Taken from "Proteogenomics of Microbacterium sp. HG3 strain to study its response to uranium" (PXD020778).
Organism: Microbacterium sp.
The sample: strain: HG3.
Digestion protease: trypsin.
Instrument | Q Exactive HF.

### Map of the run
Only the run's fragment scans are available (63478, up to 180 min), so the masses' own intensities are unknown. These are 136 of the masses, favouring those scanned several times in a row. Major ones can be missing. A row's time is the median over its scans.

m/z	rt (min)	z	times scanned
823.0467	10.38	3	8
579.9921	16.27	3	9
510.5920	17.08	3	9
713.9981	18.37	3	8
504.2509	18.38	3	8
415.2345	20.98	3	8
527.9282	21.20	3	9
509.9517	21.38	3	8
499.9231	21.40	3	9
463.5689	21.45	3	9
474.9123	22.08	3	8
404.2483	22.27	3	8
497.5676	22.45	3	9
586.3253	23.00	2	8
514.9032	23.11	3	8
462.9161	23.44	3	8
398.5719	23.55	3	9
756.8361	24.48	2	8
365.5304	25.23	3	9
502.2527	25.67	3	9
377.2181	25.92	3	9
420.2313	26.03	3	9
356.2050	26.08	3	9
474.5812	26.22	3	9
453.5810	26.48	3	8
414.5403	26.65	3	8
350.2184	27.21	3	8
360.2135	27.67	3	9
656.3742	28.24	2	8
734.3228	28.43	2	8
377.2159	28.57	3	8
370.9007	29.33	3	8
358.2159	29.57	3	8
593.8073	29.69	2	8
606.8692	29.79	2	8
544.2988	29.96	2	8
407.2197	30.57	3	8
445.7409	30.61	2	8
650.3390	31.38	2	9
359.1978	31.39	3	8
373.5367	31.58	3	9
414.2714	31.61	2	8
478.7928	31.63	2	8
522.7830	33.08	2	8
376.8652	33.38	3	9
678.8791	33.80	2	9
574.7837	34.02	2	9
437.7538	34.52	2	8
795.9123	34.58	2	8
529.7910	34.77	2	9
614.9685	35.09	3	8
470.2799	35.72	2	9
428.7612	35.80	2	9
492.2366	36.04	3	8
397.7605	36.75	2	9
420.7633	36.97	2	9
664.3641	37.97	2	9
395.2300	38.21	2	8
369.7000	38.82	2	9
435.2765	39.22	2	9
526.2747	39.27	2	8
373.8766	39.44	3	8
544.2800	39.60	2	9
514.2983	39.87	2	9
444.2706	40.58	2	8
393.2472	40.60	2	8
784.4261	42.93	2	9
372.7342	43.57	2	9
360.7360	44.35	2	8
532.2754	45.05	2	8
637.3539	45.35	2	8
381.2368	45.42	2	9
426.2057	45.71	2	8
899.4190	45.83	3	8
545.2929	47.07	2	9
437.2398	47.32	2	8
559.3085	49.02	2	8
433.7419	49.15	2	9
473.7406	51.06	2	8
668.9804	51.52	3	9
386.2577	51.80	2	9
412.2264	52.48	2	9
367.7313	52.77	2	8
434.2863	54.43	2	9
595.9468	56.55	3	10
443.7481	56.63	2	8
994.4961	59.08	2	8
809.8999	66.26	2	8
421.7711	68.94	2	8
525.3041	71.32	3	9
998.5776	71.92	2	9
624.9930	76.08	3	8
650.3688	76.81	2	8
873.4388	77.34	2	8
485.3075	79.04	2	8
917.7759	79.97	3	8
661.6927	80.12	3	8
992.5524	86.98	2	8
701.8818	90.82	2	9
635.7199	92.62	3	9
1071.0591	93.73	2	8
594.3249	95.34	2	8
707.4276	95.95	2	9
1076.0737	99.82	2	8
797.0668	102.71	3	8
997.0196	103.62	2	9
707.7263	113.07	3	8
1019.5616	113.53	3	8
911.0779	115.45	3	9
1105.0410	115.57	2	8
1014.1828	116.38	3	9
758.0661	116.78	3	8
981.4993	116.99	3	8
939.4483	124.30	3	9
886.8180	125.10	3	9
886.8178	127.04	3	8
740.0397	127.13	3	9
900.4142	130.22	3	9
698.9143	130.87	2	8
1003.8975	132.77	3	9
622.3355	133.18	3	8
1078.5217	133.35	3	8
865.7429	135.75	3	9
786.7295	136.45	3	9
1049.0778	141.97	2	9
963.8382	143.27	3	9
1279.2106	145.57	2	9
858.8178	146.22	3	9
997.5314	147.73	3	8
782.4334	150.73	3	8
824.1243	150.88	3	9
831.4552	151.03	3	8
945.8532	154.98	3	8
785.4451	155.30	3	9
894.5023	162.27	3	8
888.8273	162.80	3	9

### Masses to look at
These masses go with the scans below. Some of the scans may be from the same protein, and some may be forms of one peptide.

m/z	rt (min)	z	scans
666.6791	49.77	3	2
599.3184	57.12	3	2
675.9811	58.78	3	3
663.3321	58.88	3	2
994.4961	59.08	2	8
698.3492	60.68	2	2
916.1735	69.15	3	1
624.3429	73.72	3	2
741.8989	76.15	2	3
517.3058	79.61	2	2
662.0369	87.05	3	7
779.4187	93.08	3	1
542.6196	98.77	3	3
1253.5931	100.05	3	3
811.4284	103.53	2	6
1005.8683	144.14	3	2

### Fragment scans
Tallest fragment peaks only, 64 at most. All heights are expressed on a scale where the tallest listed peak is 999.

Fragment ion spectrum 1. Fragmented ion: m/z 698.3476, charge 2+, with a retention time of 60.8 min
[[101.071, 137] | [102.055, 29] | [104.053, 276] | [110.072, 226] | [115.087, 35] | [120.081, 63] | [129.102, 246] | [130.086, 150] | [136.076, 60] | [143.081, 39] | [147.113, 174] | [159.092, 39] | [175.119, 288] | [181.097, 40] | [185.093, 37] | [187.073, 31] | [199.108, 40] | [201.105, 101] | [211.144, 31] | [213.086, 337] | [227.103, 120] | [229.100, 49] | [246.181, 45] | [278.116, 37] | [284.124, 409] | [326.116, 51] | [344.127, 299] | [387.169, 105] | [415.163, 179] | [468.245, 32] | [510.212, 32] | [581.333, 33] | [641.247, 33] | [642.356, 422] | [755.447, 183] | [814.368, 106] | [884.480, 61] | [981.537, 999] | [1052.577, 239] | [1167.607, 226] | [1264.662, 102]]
Rank 1: MPDAPELPEQIR (99%)
Labelled peaks: 101.071 = immonium Q; 102.055 = immonium E; 104.053 = immonium M; 175.119 = y1+; 185.093 = internal-PD-CO; 187.073 = internal-DA; 199.108 = internal-PE-CO; 201.105 = a2+; 211.144 = internal-LP; 213.086 = internal-PD; 227.103 = internal-PE; 229.100 = b2+; 284.124 = internal-PDA; 326.116 = b3-H2O+; 344.127 = b3+; 387.169 = a4+; 415.163 = b4+; 468.245 = internal-LPEQ; 642.356 = y5+; 755.447 = y6+; 884.480 = y7+; 981.537 = y8+; 1052.577 = y9+; 1167.607 = y10+; 1264.662 = y11+

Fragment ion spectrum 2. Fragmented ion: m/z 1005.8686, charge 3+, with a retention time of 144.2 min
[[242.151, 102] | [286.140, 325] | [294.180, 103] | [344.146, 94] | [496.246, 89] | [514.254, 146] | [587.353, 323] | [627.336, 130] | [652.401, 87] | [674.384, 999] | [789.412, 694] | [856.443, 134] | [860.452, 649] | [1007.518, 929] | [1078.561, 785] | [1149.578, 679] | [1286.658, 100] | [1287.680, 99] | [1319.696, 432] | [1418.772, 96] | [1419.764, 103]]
Rank 1: GLDLDLSAASELTPTLVGLAAFADSPTTIR (90%)
Labelled peaks: 242.151 = internal-GLA; 286.140 = b3+; 294.180 = y5++; 344.146 = internal-DLD; 496.246 = b5-H2O+; 514.254 = b5+; 587.353 = y5+; 627.336 = b6+; 674.384 = y6+; 789.412 = y7+; 856.443 = b9+; 860.452 = y8+; 1007.518 = y9+; 1078.561 = y10+; 1149.578 = y11+; 1286.658 = b13+; 1319.696 = y13+; 1418.772 = y14+; 1419.764 = y14+ 13C

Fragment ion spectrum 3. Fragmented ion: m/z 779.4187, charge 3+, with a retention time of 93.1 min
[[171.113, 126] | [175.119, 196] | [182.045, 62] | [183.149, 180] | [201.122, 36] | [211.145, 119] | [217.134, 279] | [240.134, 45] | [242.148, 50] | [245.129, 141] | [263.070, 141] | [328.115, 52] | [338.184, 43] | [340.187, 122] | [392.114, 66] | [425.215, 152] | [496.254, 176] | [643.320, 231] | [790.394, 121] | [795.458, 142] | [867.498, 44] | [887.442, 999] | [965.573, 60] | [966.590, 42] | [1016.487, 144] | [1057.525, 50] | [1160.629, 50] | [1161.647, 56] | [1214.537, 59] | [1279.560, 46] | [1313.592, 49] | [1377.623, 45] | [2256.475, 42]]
Rank 1: no peptide assigned

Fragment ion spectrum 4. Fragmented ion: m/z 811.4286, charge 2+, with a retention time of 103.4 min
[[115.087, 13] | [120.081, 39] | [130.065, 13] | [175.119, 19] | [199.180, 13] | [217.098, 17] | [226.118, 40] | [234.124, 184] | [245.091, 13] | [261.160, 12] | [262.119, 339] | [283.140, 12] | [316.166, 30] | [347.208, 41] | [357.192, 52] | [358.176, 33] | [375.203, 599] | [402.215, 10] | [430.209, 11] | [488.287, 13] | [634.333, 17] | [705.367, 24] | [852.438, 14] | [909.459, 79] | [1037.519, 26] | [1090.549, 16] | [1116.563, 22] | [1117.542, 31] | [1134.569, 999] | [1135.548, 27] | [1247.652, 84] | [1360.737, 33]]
Rank 1: NFLIPQGFATAWTR (99%)
Source protein: 50S ribosomal protein L9 (rplI, A0ACD4B6M7, Microbacterium maritypicum)
Labelled peaks: 120.081 = immonium F; 175.119 = y1+; 226.118 = internal-PQ; 234.124 = a2+; 245.091 = b2-NH3+; 261.160 = internal-FL; 262.119 = b2+; 283.140 = internal-PQG; 347.208 = a3+; 357.192 = b3-H2O+; 358.176 = b3-NH3+; 375.203 = b3+; 430.209 = internal-PQGF; 488.287 = b4+; 634.333 = y5+; 705.367 = y6+; 852.438 = y7+; 909.459 = y8+; 1037.519 = y9+; 1116.563 = y10-H2O+; 1117.542 = y10-NH3+; 1134.569 = y10+; 1247.652 = y11+; 1360.737 = y12+

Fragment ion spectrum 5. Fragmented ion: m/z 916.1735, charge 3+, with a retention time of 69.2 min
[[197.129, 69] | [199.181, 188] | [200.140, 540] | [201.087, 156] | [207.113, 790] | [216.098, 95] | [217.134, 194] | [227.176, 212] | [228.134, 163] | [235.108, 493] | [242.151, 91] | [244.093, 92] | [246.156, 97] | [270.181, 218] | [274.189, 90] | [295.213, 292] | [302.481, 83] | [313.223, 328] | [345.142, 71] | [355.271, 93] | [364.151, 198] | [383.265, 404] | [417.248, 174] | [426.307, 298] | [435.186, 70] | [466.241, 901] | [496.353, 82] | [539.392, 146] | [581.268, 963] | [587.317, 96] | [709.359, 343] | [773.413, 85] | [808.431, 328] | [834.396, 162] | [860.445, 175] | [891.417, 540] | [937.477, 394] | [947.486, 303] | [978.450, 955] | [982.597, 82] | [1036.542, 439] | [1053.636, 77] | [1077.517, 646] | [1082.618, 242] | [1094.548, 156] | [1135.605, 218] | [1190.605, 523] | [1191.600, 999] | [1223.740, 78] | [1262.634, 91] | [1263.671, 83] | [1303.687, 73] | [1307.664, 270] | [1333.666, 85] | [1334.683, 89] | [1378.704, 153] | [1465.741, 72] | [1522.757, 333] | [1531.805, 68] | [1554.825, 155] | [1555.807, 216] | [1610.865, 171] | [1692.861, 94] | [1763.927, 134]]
Rank 1: AKLILTNEVAGLGSAGDVVEVKN(+0.98)GYAR picked at isotope +1 (90%)
Source protein: 50S ribosomal protein L9 (rplI, A0ACD4B6M7, Microbacterium maritypicum)
Labelled peaks: 199.181 = internal-LI-CO; 200.140 = b2+; 207.113 = internal-YA-CO; 216.098 = internal-TN; 227.176 = internal-LI; 228.134 = internal-VAG; 235.108 = internal-YA; 242.151 = internal-AGL; 244.093 = internal-NE; 246.156 = y2+; 295.213 = b3-H2O+; 313.223 = b3+; 345.142 = internal-TNE; 355.271 = internal-KLI; 426.307 = b4+; 466.241 = y4+; 539.392 = b5+; 581.268 = y5+; 709.359 = y6+; 808.431 = y7+; 937.477 = y8+; 982.597 = b9+; 1036.542 = y9+; 1053.636 = b10+; 1135.605 = y10+; 1223.740 = b12+; 1307.664 = y12+; 1378.704 = y13+; 1465.741 = y14+; 1522.757 = y15+; 1610.865 = b17+; 1692.861 = y17+

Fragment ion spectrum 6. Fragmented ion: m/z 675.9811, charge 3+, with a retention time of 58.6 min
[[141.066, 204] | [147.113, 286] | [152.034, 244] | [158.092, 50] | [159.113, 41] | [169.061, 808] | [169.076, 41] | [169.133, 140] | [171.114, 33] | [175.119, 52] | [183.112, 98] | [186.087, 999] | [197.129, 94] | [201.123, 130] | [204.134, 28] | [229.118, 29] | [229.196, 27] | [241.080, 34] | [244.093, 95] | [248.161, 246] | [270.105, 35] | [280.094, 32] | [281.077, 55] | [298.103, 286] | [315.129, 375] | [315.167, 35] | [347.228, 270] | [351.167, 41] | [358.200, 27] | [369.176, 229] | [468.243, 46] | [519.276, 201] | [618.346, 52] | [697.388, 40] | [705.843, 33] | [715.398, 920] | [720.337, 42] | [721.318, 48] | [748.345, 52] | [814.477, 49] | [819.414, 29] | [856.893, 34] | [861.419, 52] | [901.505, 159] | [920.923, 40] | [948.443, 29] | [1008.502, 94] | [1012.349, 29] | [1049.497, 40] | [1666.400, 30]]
Rank 1: GQEVSDTGEAISVPVGDVTK and a calcium ion in place of two protons (+37.947 Da), position not fixed by the fragments (90%)
Labelled peaks: 147.113 = y1+; 158.092 = a2+; 169.061 = b2-NH3+; 169.133 = internal-VP-CO; 183.112 = internal-IS-H2O; 186.087 = b2+; 197.129 = internal-VP; 201.123 = internal-IS; 229.118 = internal-EV; 248.161 = y2+; 298.103 = b3-NH3+; 315.129 = b3+; 347.228 = y3+; 358.200 = y7++; 369.176 = internal-PVGD; 468.243 = internal-PVGDV; 519.276 = y5+; 618.346 = y6+; 697.388 = y7-H2O+; 705.843 = y14++; 715.398 = y7+; 814.477 = y8+; 901.505 = y9+; 920.923 = y18++; 1012.349 = b10+

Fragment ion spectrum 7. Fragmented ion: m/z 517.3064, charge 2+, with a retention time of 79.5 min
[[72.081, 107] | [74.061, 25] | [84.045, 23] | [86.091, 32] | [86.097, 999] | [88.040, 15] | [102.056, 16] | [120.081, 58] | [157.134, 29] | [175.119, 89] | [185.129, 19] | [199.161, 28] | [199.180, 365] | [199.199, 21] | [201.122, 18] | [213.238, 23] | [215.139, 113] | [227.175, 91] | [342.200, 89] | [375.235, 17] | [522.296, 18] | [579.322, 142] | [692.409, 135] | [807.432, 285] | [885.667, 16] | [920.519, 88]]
Rank 1: ILDLGFVTR (99%)
Labelled peaks: 72.081 = immonium V; 74.061 = immonium T; 86.097 = immonium L/I; 88.040 = immonium D; 120.081 = immonium F; 175.119 = y1+; 199.180 = a2+; 201.122 = internal-VT; 227.175 = b2+; 342.200 = b3+; 375.235 = y3+; 522.296 = y4+; 579.322 = y5+; 692.409 = y6+; 807.432 = y7+; 920.519 = y8+

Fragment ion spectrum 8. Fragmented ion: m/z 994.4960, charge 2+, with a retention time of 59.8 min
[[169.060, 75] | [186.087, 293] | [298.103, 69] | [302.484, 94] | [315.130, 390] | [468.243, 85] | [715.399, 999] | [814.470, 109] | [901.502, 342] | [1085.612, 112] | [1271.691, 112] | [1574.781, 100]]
Relative to scan 6, this peptide measures about 37.94 Da lighter. Recurring here: that scan's b2+, b3+, y7+, y8+ and y9+.
Rank 1: GQEVSDTGEAISVPVGDVTK (90%)
Labelled peaks: 169.060 = b2-NH3+; 186.087 = b2+; 298.103 = b3-NH3+; 315.130 = b3+; 468.243 = internal-PVGDV; 715.399 = y7+; 814.470 = y8+; 901.502 = y9+; 1085.612 = y11+; 1271.691 = y13+; 1574.781 = y16+

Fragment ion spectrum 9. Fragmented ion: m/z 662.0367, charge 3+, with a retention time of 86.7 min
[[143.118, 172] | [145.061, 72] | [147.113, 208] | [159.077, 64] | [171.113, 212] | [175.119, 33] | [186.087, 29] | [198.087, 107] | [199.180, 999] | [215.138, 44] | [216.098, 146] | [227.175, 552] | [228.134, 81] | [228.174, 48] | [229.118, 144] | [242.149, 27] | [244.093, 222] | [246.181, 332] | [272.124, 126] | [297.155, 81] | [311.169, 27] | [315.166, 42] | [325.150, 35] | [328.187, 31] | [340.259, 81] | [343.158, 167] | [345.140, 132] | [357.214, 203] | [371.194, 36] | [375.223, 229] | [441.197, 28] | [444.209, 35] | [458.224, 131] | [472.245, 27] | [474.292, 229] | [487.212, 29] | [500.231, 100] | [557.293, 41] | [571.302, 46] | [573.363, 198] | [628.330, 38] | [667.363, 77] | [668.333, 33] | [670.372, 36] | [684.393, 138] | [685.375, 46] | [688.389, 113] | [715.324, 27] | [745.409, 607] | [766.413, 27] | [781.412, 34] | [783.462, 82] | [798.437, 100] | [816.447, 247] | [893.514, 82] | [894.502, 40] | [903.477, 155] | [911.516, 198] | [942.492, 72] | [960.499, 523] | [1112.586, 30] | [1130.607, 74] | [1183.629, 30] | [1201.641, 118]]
Rank 1: LILTNEVAGLGSAGDVVEVK (99%)
Source protein: 50S ribosomal protein L9 (rplI, A0ACD4B6M7, Microbacterium maritypicum)
Labelled peaks: 143.118 = internal-VA-CO; 145.061 = internal-GS; 147.113 = y1+; 159.077 = internal-SA; 171.113 = internal-VA; 198.087 = internal-TN-H2O; 199.180 = a2+; 215.138 = internal-LT; 216.098 = internal-TN; 227.175 = b2+; 228.134 = internal-VAG; 229.118 = internal-EV; 242.149 = internal-AGL; 244.093 = internal-NE; 246.181 = y2+; 272.124 = internal-GDV; 315.166 = internal-GLGS; 328.187 = internal-VVE; 340.259 = b3+; 345.140 = internal-TNE; 357.214 = y3-H2O+; 371.194 = internal-GDVV; 375.223 = y3+; 444.209 = internal-TNEV; 458.224 = internal-LTNE; 472.245 = y10-NH3++; 474.292 = y4+; 557.293 = y12-NH3++; 573.363 = y5+; 667.363 = b6-NH3+; 670.372 = y6-H2O+; 684.393 = b6+; 688.389 = y6+; 745.409 = y7+; 783.462 = b7+; 798.437 = y8-H2O+; 816.447 = y8+; 893.514 = b9-H2O+; 903.477 = y9+; 911.516 = b9+; 942.492 = y10-H2O+; 960.499 = y10+; 1112.586 = y12-H2O+; 1130.607 = y12+; 1183.629 = y13-H2O+; 1201.641 = y13+

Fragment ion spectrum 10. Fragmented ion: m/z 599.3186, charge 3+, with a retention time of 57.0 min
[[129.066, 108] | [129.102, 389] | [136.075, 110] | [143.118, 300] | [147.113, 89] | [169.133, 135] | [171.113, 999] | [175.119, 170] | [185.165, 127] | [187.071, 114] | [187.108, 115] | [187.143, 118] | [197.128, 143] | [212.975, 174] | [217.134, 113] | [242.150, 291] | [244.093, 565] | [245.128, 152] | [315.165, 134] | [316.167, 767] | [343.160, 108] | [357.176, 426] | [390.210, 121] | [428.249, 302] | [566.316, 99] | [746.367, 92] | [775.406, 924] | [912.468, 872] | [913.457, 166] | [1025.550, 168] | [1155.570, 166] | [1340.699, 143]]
Rank 1: LGADVPFALHGGTAVGTGR (99%)
Source protein: 4-(Cytidine 5'-diphospho)-2-C-methyl-D-erythritol kinase (NMQ05_12645, A0ACD4B358, Microbacterium maritypicum)
Labelled peaks: 129.066 = internal-GA; 143.118 = a2+; 169.133 = internal-VP-CO; 171.113 = b2+; 175.119 = y1+; 187.071 = internal-AD; 197.128 = internal-VP; 217.134 = internal-PF-CO; 242.150 = b3+; 244.093 = internal-GAD; 245.128 = internal-PF; 315.165 = internal-VGTG; 316.167 = internal-PFA; 343.160 = internal-GADV; 357.176 = b4+; 390.210 = y4+; 775.406 = y9+; 912.468 = y10+; 1025.550 = y11+; 1340.699 = y14+

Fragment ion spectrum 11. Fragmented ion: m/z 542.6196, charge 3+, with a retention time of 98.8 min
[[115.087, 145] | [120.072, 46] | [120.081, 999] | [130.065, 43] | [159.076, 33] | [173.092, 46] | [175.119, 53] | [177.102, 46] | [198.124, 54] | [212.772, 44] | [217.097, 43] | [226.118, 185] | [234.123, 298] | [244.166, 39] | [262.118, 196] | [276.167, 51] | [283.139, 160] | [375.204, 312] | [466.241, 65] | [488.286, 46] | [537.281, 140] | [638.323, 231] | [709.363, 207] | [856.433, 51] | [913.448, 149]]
Relative to scan 4, the neutral mass is about 3.99 Da heavier. The peaks in common include that scan's b2+, b3+, b4+ and y1+. Moved by the same mass: that scan's y5+ to 638.323, y6+ to 709.363, y7+ to 856.433, y8+ to 913.448.
Rank 1: NFLIPQGFATAW(+3.99)TR (90%)
Source protein: 50S ribosomal protein L9 (rplI, A0ACD4B6M7, Microbacterium maritypicum)
Labelled peaks: 120.081 = immonium F; 173.092 = internal-AT; 175.119 = y1+; 198.124 = internal-PQ-CO; 226.118 = internal-PQ; 234.123 = a2+; 262.118 = b2+; 276.167 = y2+; 283.139 = internal-PQG; 375.204 = b3+; 466.241 = y3+; 488.286 = b4+; 537.281 = y4+; 638.323 = y5+; 709.363 = y6+; 856.433 = y7+; 913.448 = y8+

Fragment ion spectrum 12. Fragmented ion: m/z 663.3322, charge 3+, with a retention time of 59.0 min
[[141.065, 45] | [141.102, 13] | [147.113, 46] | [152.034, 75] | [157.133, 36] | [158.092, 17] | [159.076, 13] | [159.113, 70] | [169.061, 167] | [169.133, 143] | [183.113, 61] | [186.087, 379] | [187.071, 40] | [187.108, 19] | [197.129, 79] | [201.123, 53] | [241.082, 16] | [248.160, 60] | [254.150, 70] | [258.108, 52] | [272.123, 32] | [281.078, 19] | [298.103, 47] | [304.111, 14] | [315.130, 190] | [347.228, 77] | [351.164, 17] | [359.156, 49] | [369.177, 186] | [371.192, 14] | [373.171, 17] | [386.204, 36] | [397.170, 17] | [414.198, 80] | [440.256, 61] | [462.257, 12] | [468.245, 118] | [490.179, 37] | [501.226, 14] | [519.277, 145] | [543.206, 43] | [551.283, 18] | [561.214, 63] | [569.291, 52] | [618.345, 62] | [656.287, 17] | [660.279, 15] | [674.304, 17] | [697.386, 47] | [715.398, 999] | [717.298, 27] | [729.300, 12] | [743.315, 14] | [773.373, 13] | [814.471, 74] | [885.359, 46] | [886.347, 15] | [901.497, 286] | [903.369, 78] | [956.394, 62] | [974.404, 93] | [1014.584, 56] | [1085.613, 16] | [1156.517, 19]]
The same neutral mass as scan 8, at another charge. The peaks in common include that scan's b2+, b3+, y7+, y8+, y9+ and y11+.
Rank 1: GQEVSDTGEAISVPVGDVTK (99%)
Labelled peaks: 141.065 = internal-TG-H2O; 147.113 = y1+; 158.092 = a2+; 159.076 = internal-TG; 159.113 = internal-VS-CO; 169.061 = b2-NH3+; 169.133 = internal-VP-CO; 183.113 = internal-IS-H2O; 186.087 = b2+; 187.071 = internal-GE; 187.108 = internal-VS; 197.129 = internal-VP; 201.123 = internal-IS; 248.160 = y2+; 254.150 = internal-PVG; 258.108 = internal-QE; 272.123 = internal-VGD; 298.103 = b3-NH3+; 315.130 = b3+; 347.228 = y3+; 359.156 = internal-TGEA; 369.177 = internal-PVGD; 371.192 = internal-GEAI; 373.171 = internal-GDVT; 386.204 = a4+; 397.170 = b4-NH3+; 414.198 = b4+; 462.257 = y4+; 468.245 = internal-PVGDV; 501.226 = b5+; 519.277 = y5+; 569.291 = internal-PVGDVT; 618.345 = y6+; 697.386 = y7-H2O+; 715.398 = y7+; 717.298 = b7+; 814.471 = y8+; 885.359 = b9-H2O+; 886.347 = b9-NH3+; 901.497 = y9+; 903.369 = b9+; 956.394 = b10-H2O+; 974.404 = b10+; 1014.584 = y10+; 1085.613 = y11+; 1156.517 = b12-H2O+

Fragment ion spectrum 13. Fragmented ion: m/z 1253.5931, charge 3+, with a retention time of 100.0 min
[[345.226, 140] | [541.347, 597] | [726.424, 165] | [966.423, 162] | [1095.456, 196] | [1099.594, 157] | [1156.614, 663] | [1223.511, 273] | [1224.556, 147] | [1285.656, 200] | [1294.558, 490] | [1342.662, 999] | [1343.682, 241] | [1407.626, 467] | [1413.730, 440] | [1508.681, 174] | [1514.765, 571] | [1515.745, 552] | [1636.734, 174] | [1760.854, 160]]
Rank 1: not identified

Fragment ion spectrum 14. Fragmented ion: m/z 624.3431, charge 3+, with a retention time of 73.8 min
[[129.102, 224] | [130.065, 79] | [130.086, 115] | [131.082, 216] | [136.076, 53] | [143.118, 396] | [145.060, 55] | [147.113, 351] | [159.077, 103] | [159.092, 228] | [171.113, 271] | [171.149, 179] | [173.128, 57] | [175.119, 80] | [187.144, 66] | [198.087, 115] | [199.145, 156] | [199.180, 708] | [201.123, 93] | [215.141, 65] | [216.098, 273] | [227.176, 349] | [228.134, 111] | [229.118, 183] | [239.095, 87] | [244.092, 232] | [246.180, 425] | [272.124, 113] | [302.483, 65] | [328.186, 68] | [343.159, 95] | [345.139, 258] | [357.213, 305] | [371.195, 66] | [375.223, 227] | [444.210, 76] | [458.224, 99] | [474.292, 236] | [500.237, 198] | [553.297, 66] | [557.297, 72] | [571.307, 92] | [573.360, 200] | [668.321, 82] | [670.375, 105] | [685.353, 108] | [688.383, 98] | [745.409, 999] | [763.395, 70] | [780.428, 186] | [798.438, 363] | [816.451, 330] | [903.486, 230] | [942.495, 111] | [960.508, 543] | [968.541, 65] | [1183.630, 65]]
Against scan 9, this peptide measures about 113.08 Da lighter. The peaks in common include scan 9's y3+, y4+, y5+, y6+, y7+, y8+, y9+ and y10+. Shifted by that mass: that scan's b6+ to 571.307 (b5+ here), b7+ to 670.375 (b6+ here), b9+ to 798.438 (b8+ here).
Rank 1: ILTNEVAGLGSAGDVVEVK (99%)
Source protein: 50S ribosomal protein L9 (rplI, A0ACD4B6M7, Microbacterium maritypicum)
Labelled peaks: 129.102 = y1-H2O+; 130.086 = y1-NH3+; 131.082 = internal-SA-CO; 143.118 = internal-VA-CO; 145.060 = internal-GS; 147.113 = y1+; 159.077 = internal-SA; 171.113 = internal-VA; 171.149 = internal-VV-CO; 187.144 = internal-LT-CO; 198.087 = internal-TN-H2O; 199.145 = internal-VV; 199.180 = a2+; 201.123 = internal-EV-CO; 215.141 = internal-LT; 216.098 = internal-TN; 227.176 = b2+; 228.134 = internal-VAG; 229.118 = internal-EV; 244.092 = internal-NE; 246.180 = y2+; 272.124 = internal-GDV; 328.186 = internal-VVE; 343.159 = internal-NEV; 345.139 = internal-TNE; 357.213 = y3-H2O+; 371.195 = internal-GDVV; 375.223 = y3+; 444.210 = internal-TNEV; 458.224 = internal-LTNE; 474.292 = y4+; 553.297 = b5-H2O+; 557.297 = y12-NH3++; 571.307 = b5+; 573.360 = y5+; 670.375 = b6+; 688.383 = y6+; 745.409 = y7+; 763.395 = y16-H2O++; 780.428 = b8-H2O+; 798.438 = b8+; 816.451 = y8+; 903.486 = y9+; 942.495 = y10-H2O+; 960.508 = y10+; 968.541 = b10+; 1183.630 = b13+

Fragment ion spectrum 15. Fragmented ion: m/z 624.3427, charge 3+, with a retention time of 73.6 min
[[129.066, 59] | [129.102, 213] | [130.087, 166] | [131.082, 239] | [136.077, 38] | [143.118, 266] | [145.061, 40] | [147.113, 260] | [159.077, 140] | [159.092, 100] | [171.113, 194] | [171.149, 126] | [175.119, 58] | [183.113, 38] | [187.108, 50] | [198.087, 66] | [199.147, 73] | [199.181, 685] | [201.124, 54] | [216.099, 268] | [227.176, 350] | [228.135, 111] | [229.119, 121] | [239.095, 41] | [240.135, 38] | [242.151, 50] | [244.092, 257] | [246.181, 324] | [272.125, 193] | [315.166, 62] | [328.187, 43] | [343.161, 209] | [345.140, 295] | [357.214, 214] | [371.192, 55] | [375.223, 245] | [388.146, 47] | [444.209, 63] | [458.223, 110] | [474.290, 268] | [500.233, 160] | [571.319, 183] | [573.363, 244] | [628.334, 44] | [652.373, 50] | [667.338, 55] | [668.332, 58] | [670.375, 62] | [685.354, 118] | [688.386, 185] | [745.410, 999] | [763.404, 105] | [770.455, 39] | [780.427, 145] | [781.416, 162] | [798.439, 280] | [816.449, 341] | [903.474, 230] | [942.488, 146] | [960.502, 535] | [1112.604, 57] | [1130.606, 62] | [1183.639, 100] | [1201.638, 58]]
Same precursor as scan 14 and at about the same time. Shared peaks include that scan's y3+, y4+, y5+, y6+, y7+, y8+, y9+ and y10+.
Rank 1: ILTNEVAGLGSAGDVVEVK (99%)
Source protein: 50S ribosomal protein L9 (rplI, A0ACD4B6M7, Microbacterium maritypicum)
Labelled peaks: 129.066 = internal-AG; 129.102 = y1-H2O+; 130.087 = y1-NH3+; 131.082 = internal-SA-CO; 143.118 = internal-VA-CO; 145.061 = internal-GS; 147.113 = y1+; 159.077 = internal-SA; 171.113 = internal-VA; 198.087 = internal-TN-H2O; 199.181 = a2+; 201.124 = internal-EV-CO; 216.099 = internal-TN; 227.176 = b2+; 228.135 = internal-VAG; 229.119 = internal-EV; 242.151 = internal-AGL; 244.092 = internal-NE; 246.181 = y2+; 272.125 = internal-GDV; 315.166 = internal-GLGS; 328.187 = internal-VVE; 343.161 = internal-NEV; 345.140 = internal-TNE; 357.214 = y3-H2O+; 371.192 = internal-GDVV; 375.223 = y3+; 444.209 = internal-TNEV; 458.223 = internal-LTNE; 474.290 = y4+; 571.319 = b5+; 573.363 = y5+; 652.373 = b6-H2O+; 670.375 = b6+; 688.386 = y6+; 745.410 = y7+; 763.404 = y16-H2O++; 780.427 = b8-H2O+; 781.416 = b8-NH3+; 798.439 = b8+; 816.449 = y8+; 903.474 = y9+; 942.488 = y10-H2O+; 960.502 = y10+; 1112.604 = y12-H2O+; 1130.606 = y12+; 1183.639 = b13+; 1201.638 = y13+

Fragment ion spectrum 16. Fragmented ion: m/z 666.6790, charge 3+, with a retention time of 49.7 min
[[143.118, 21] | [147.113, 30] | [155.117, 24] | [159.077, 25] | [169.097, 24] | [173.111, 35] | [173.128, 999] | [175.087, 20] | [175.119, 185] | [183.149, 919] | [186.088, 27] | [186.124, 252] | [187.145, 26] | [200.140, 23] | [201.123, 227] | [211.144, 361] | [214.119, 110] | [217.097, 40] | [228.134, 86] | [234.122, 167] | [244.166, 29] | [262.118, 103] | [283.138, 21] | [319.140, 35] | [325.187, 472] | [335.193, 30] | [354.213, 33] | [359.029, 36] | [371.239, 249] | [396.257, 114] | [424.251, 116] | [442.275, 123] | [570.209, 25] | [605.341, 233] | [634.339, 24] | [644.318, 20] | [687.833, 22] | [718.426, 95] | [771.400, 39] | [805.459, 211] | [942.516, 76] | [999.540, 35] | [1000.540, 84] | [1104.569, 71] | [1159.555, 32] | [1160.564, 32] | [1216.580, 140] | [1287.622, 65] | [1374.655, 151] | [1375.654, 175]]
Rank 1: TVPLNVSAGC(+57.02)GHSIYAPVR (99%)
Source protein: Metallophosphoesterase (NMQ05_13915, A0ACD4B463, Microbacterium maritypicum)
Labelled peaks: 159.077 = internal-SA; 169.097 = internal-AP; 173.128 = a2+; 175.119 = y1+; 183.149 = internal-PL-CO; 186.124 = y3++; 200.140 = internal-LN-CO; 201.123 = b2+; 211.144 = internal-PL; 214.119 = internal-NV; 228.134 = internal-LN; 325.187 = internal-PLN; 354.213 = y3-NH3+; 371.239 = y3+; 442.275 = y4+; 605.341 = y5+; 644.318 = y12++; 687.833 = y13++; 718.426 = y6+; 805.459 = y7+; 942.516 = y8+; 999.540 = y9+; 1159.555 = y10+; 1160.564 = y10+ 13C; 1216.580 = y11+; 1287.622 = y12+; 1374.655 = y13+; 1375.654 = y13+ 13C

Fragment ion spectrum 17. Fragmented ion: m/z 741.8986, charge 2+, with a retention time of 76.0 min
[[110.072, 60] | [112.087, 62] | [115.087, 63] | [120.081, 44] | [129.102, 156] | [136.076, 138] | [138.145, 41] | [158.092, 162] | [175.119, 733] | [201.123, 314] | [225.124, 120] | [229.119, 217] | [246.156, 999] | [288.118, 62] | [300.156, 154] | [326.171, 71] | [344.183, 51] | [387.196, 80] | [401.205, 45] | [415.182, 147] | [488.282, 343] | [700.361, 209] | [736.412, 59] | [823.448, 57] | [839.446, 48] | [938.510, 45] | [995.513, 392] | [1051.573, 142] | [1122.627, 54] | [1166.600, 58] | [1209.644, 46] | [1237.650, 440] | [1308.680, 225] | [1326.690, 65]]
Rank 1: DLADLVRPDLEAR (99%)
Labelled peaks: 112.087 = immonium R-NH3; 158.092 = y1-NH3+; 175.119 = y1+; 201.123 = a2+; 229.119 = b2+; 246.156 = y2+; 300.156 = b3+; 326.171 = internal-PDL; 415.182 = b4+; 488.282 = y4+; 700.361 = y6+; 938.510 = y8-NH3+; 995.513 = b9+; 1209.644 = a11+; 1237.650 = b11+; 1308.680 = b12+

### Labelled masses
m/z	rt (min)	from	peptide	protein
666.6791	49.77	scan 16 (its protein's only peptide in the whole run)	TVPLNVSAGC(+57.02)GHSIYAPVR	Metallophosphoesterase (A0ACD4B463) (rests on one peptide)
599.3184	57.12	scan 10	LGADVPFALHGGTAVGTGR	4-(Cytidine 5'-diphospho)-2-C-methyl-D-erythritol kinase (A0ACD4B358)
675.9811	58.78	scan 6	GQEVSDTGEAISVPVGDVTK and a calcium ion in place of two protons (+37.947 Da), position not fixed by the fragments	-
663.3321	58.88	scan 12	GQEVSDTGEAISVPVGDVTK	-
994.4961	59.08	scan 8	GQEVSDTGEAISVPVGDVTK	-
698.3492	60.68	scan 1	MPDAPELPEQIR	-
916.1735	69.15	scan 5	AKLILTNEVAGLGSAGDVVEVKN(+0.98)GYAR picked at isotope +1	rplI
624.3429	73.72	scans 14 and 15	ILTNEVAGLGSAGDVVEVK	rplI
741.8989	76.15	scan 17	DLADLVRPDLEAR	-
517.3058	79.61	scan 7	ILDLGFVTR	-
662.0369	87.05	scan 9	LILTNEVAGLGSAGDVVEVK	rplI
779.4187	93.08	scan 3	unassigned	-
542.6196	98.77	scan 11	NFLIPQGFATAW(+3.99)TR	rplI
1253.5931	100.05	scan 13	unassigned	-
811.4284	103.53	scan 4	NFLIPQGFATAWTR	rplI
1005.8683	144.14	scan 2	GLDLDLSAASELTPTLVGLAAFADSPTTIR	-

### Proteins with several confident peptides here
- Scans 4, 5, 9, 11, 14 and 15: 4 peptides of 50S ribosomal protein L9 (rplI, A0ACD4B6M7, Microbacterium maritypicum). These scans cover residues 2-42 of its 150 residues.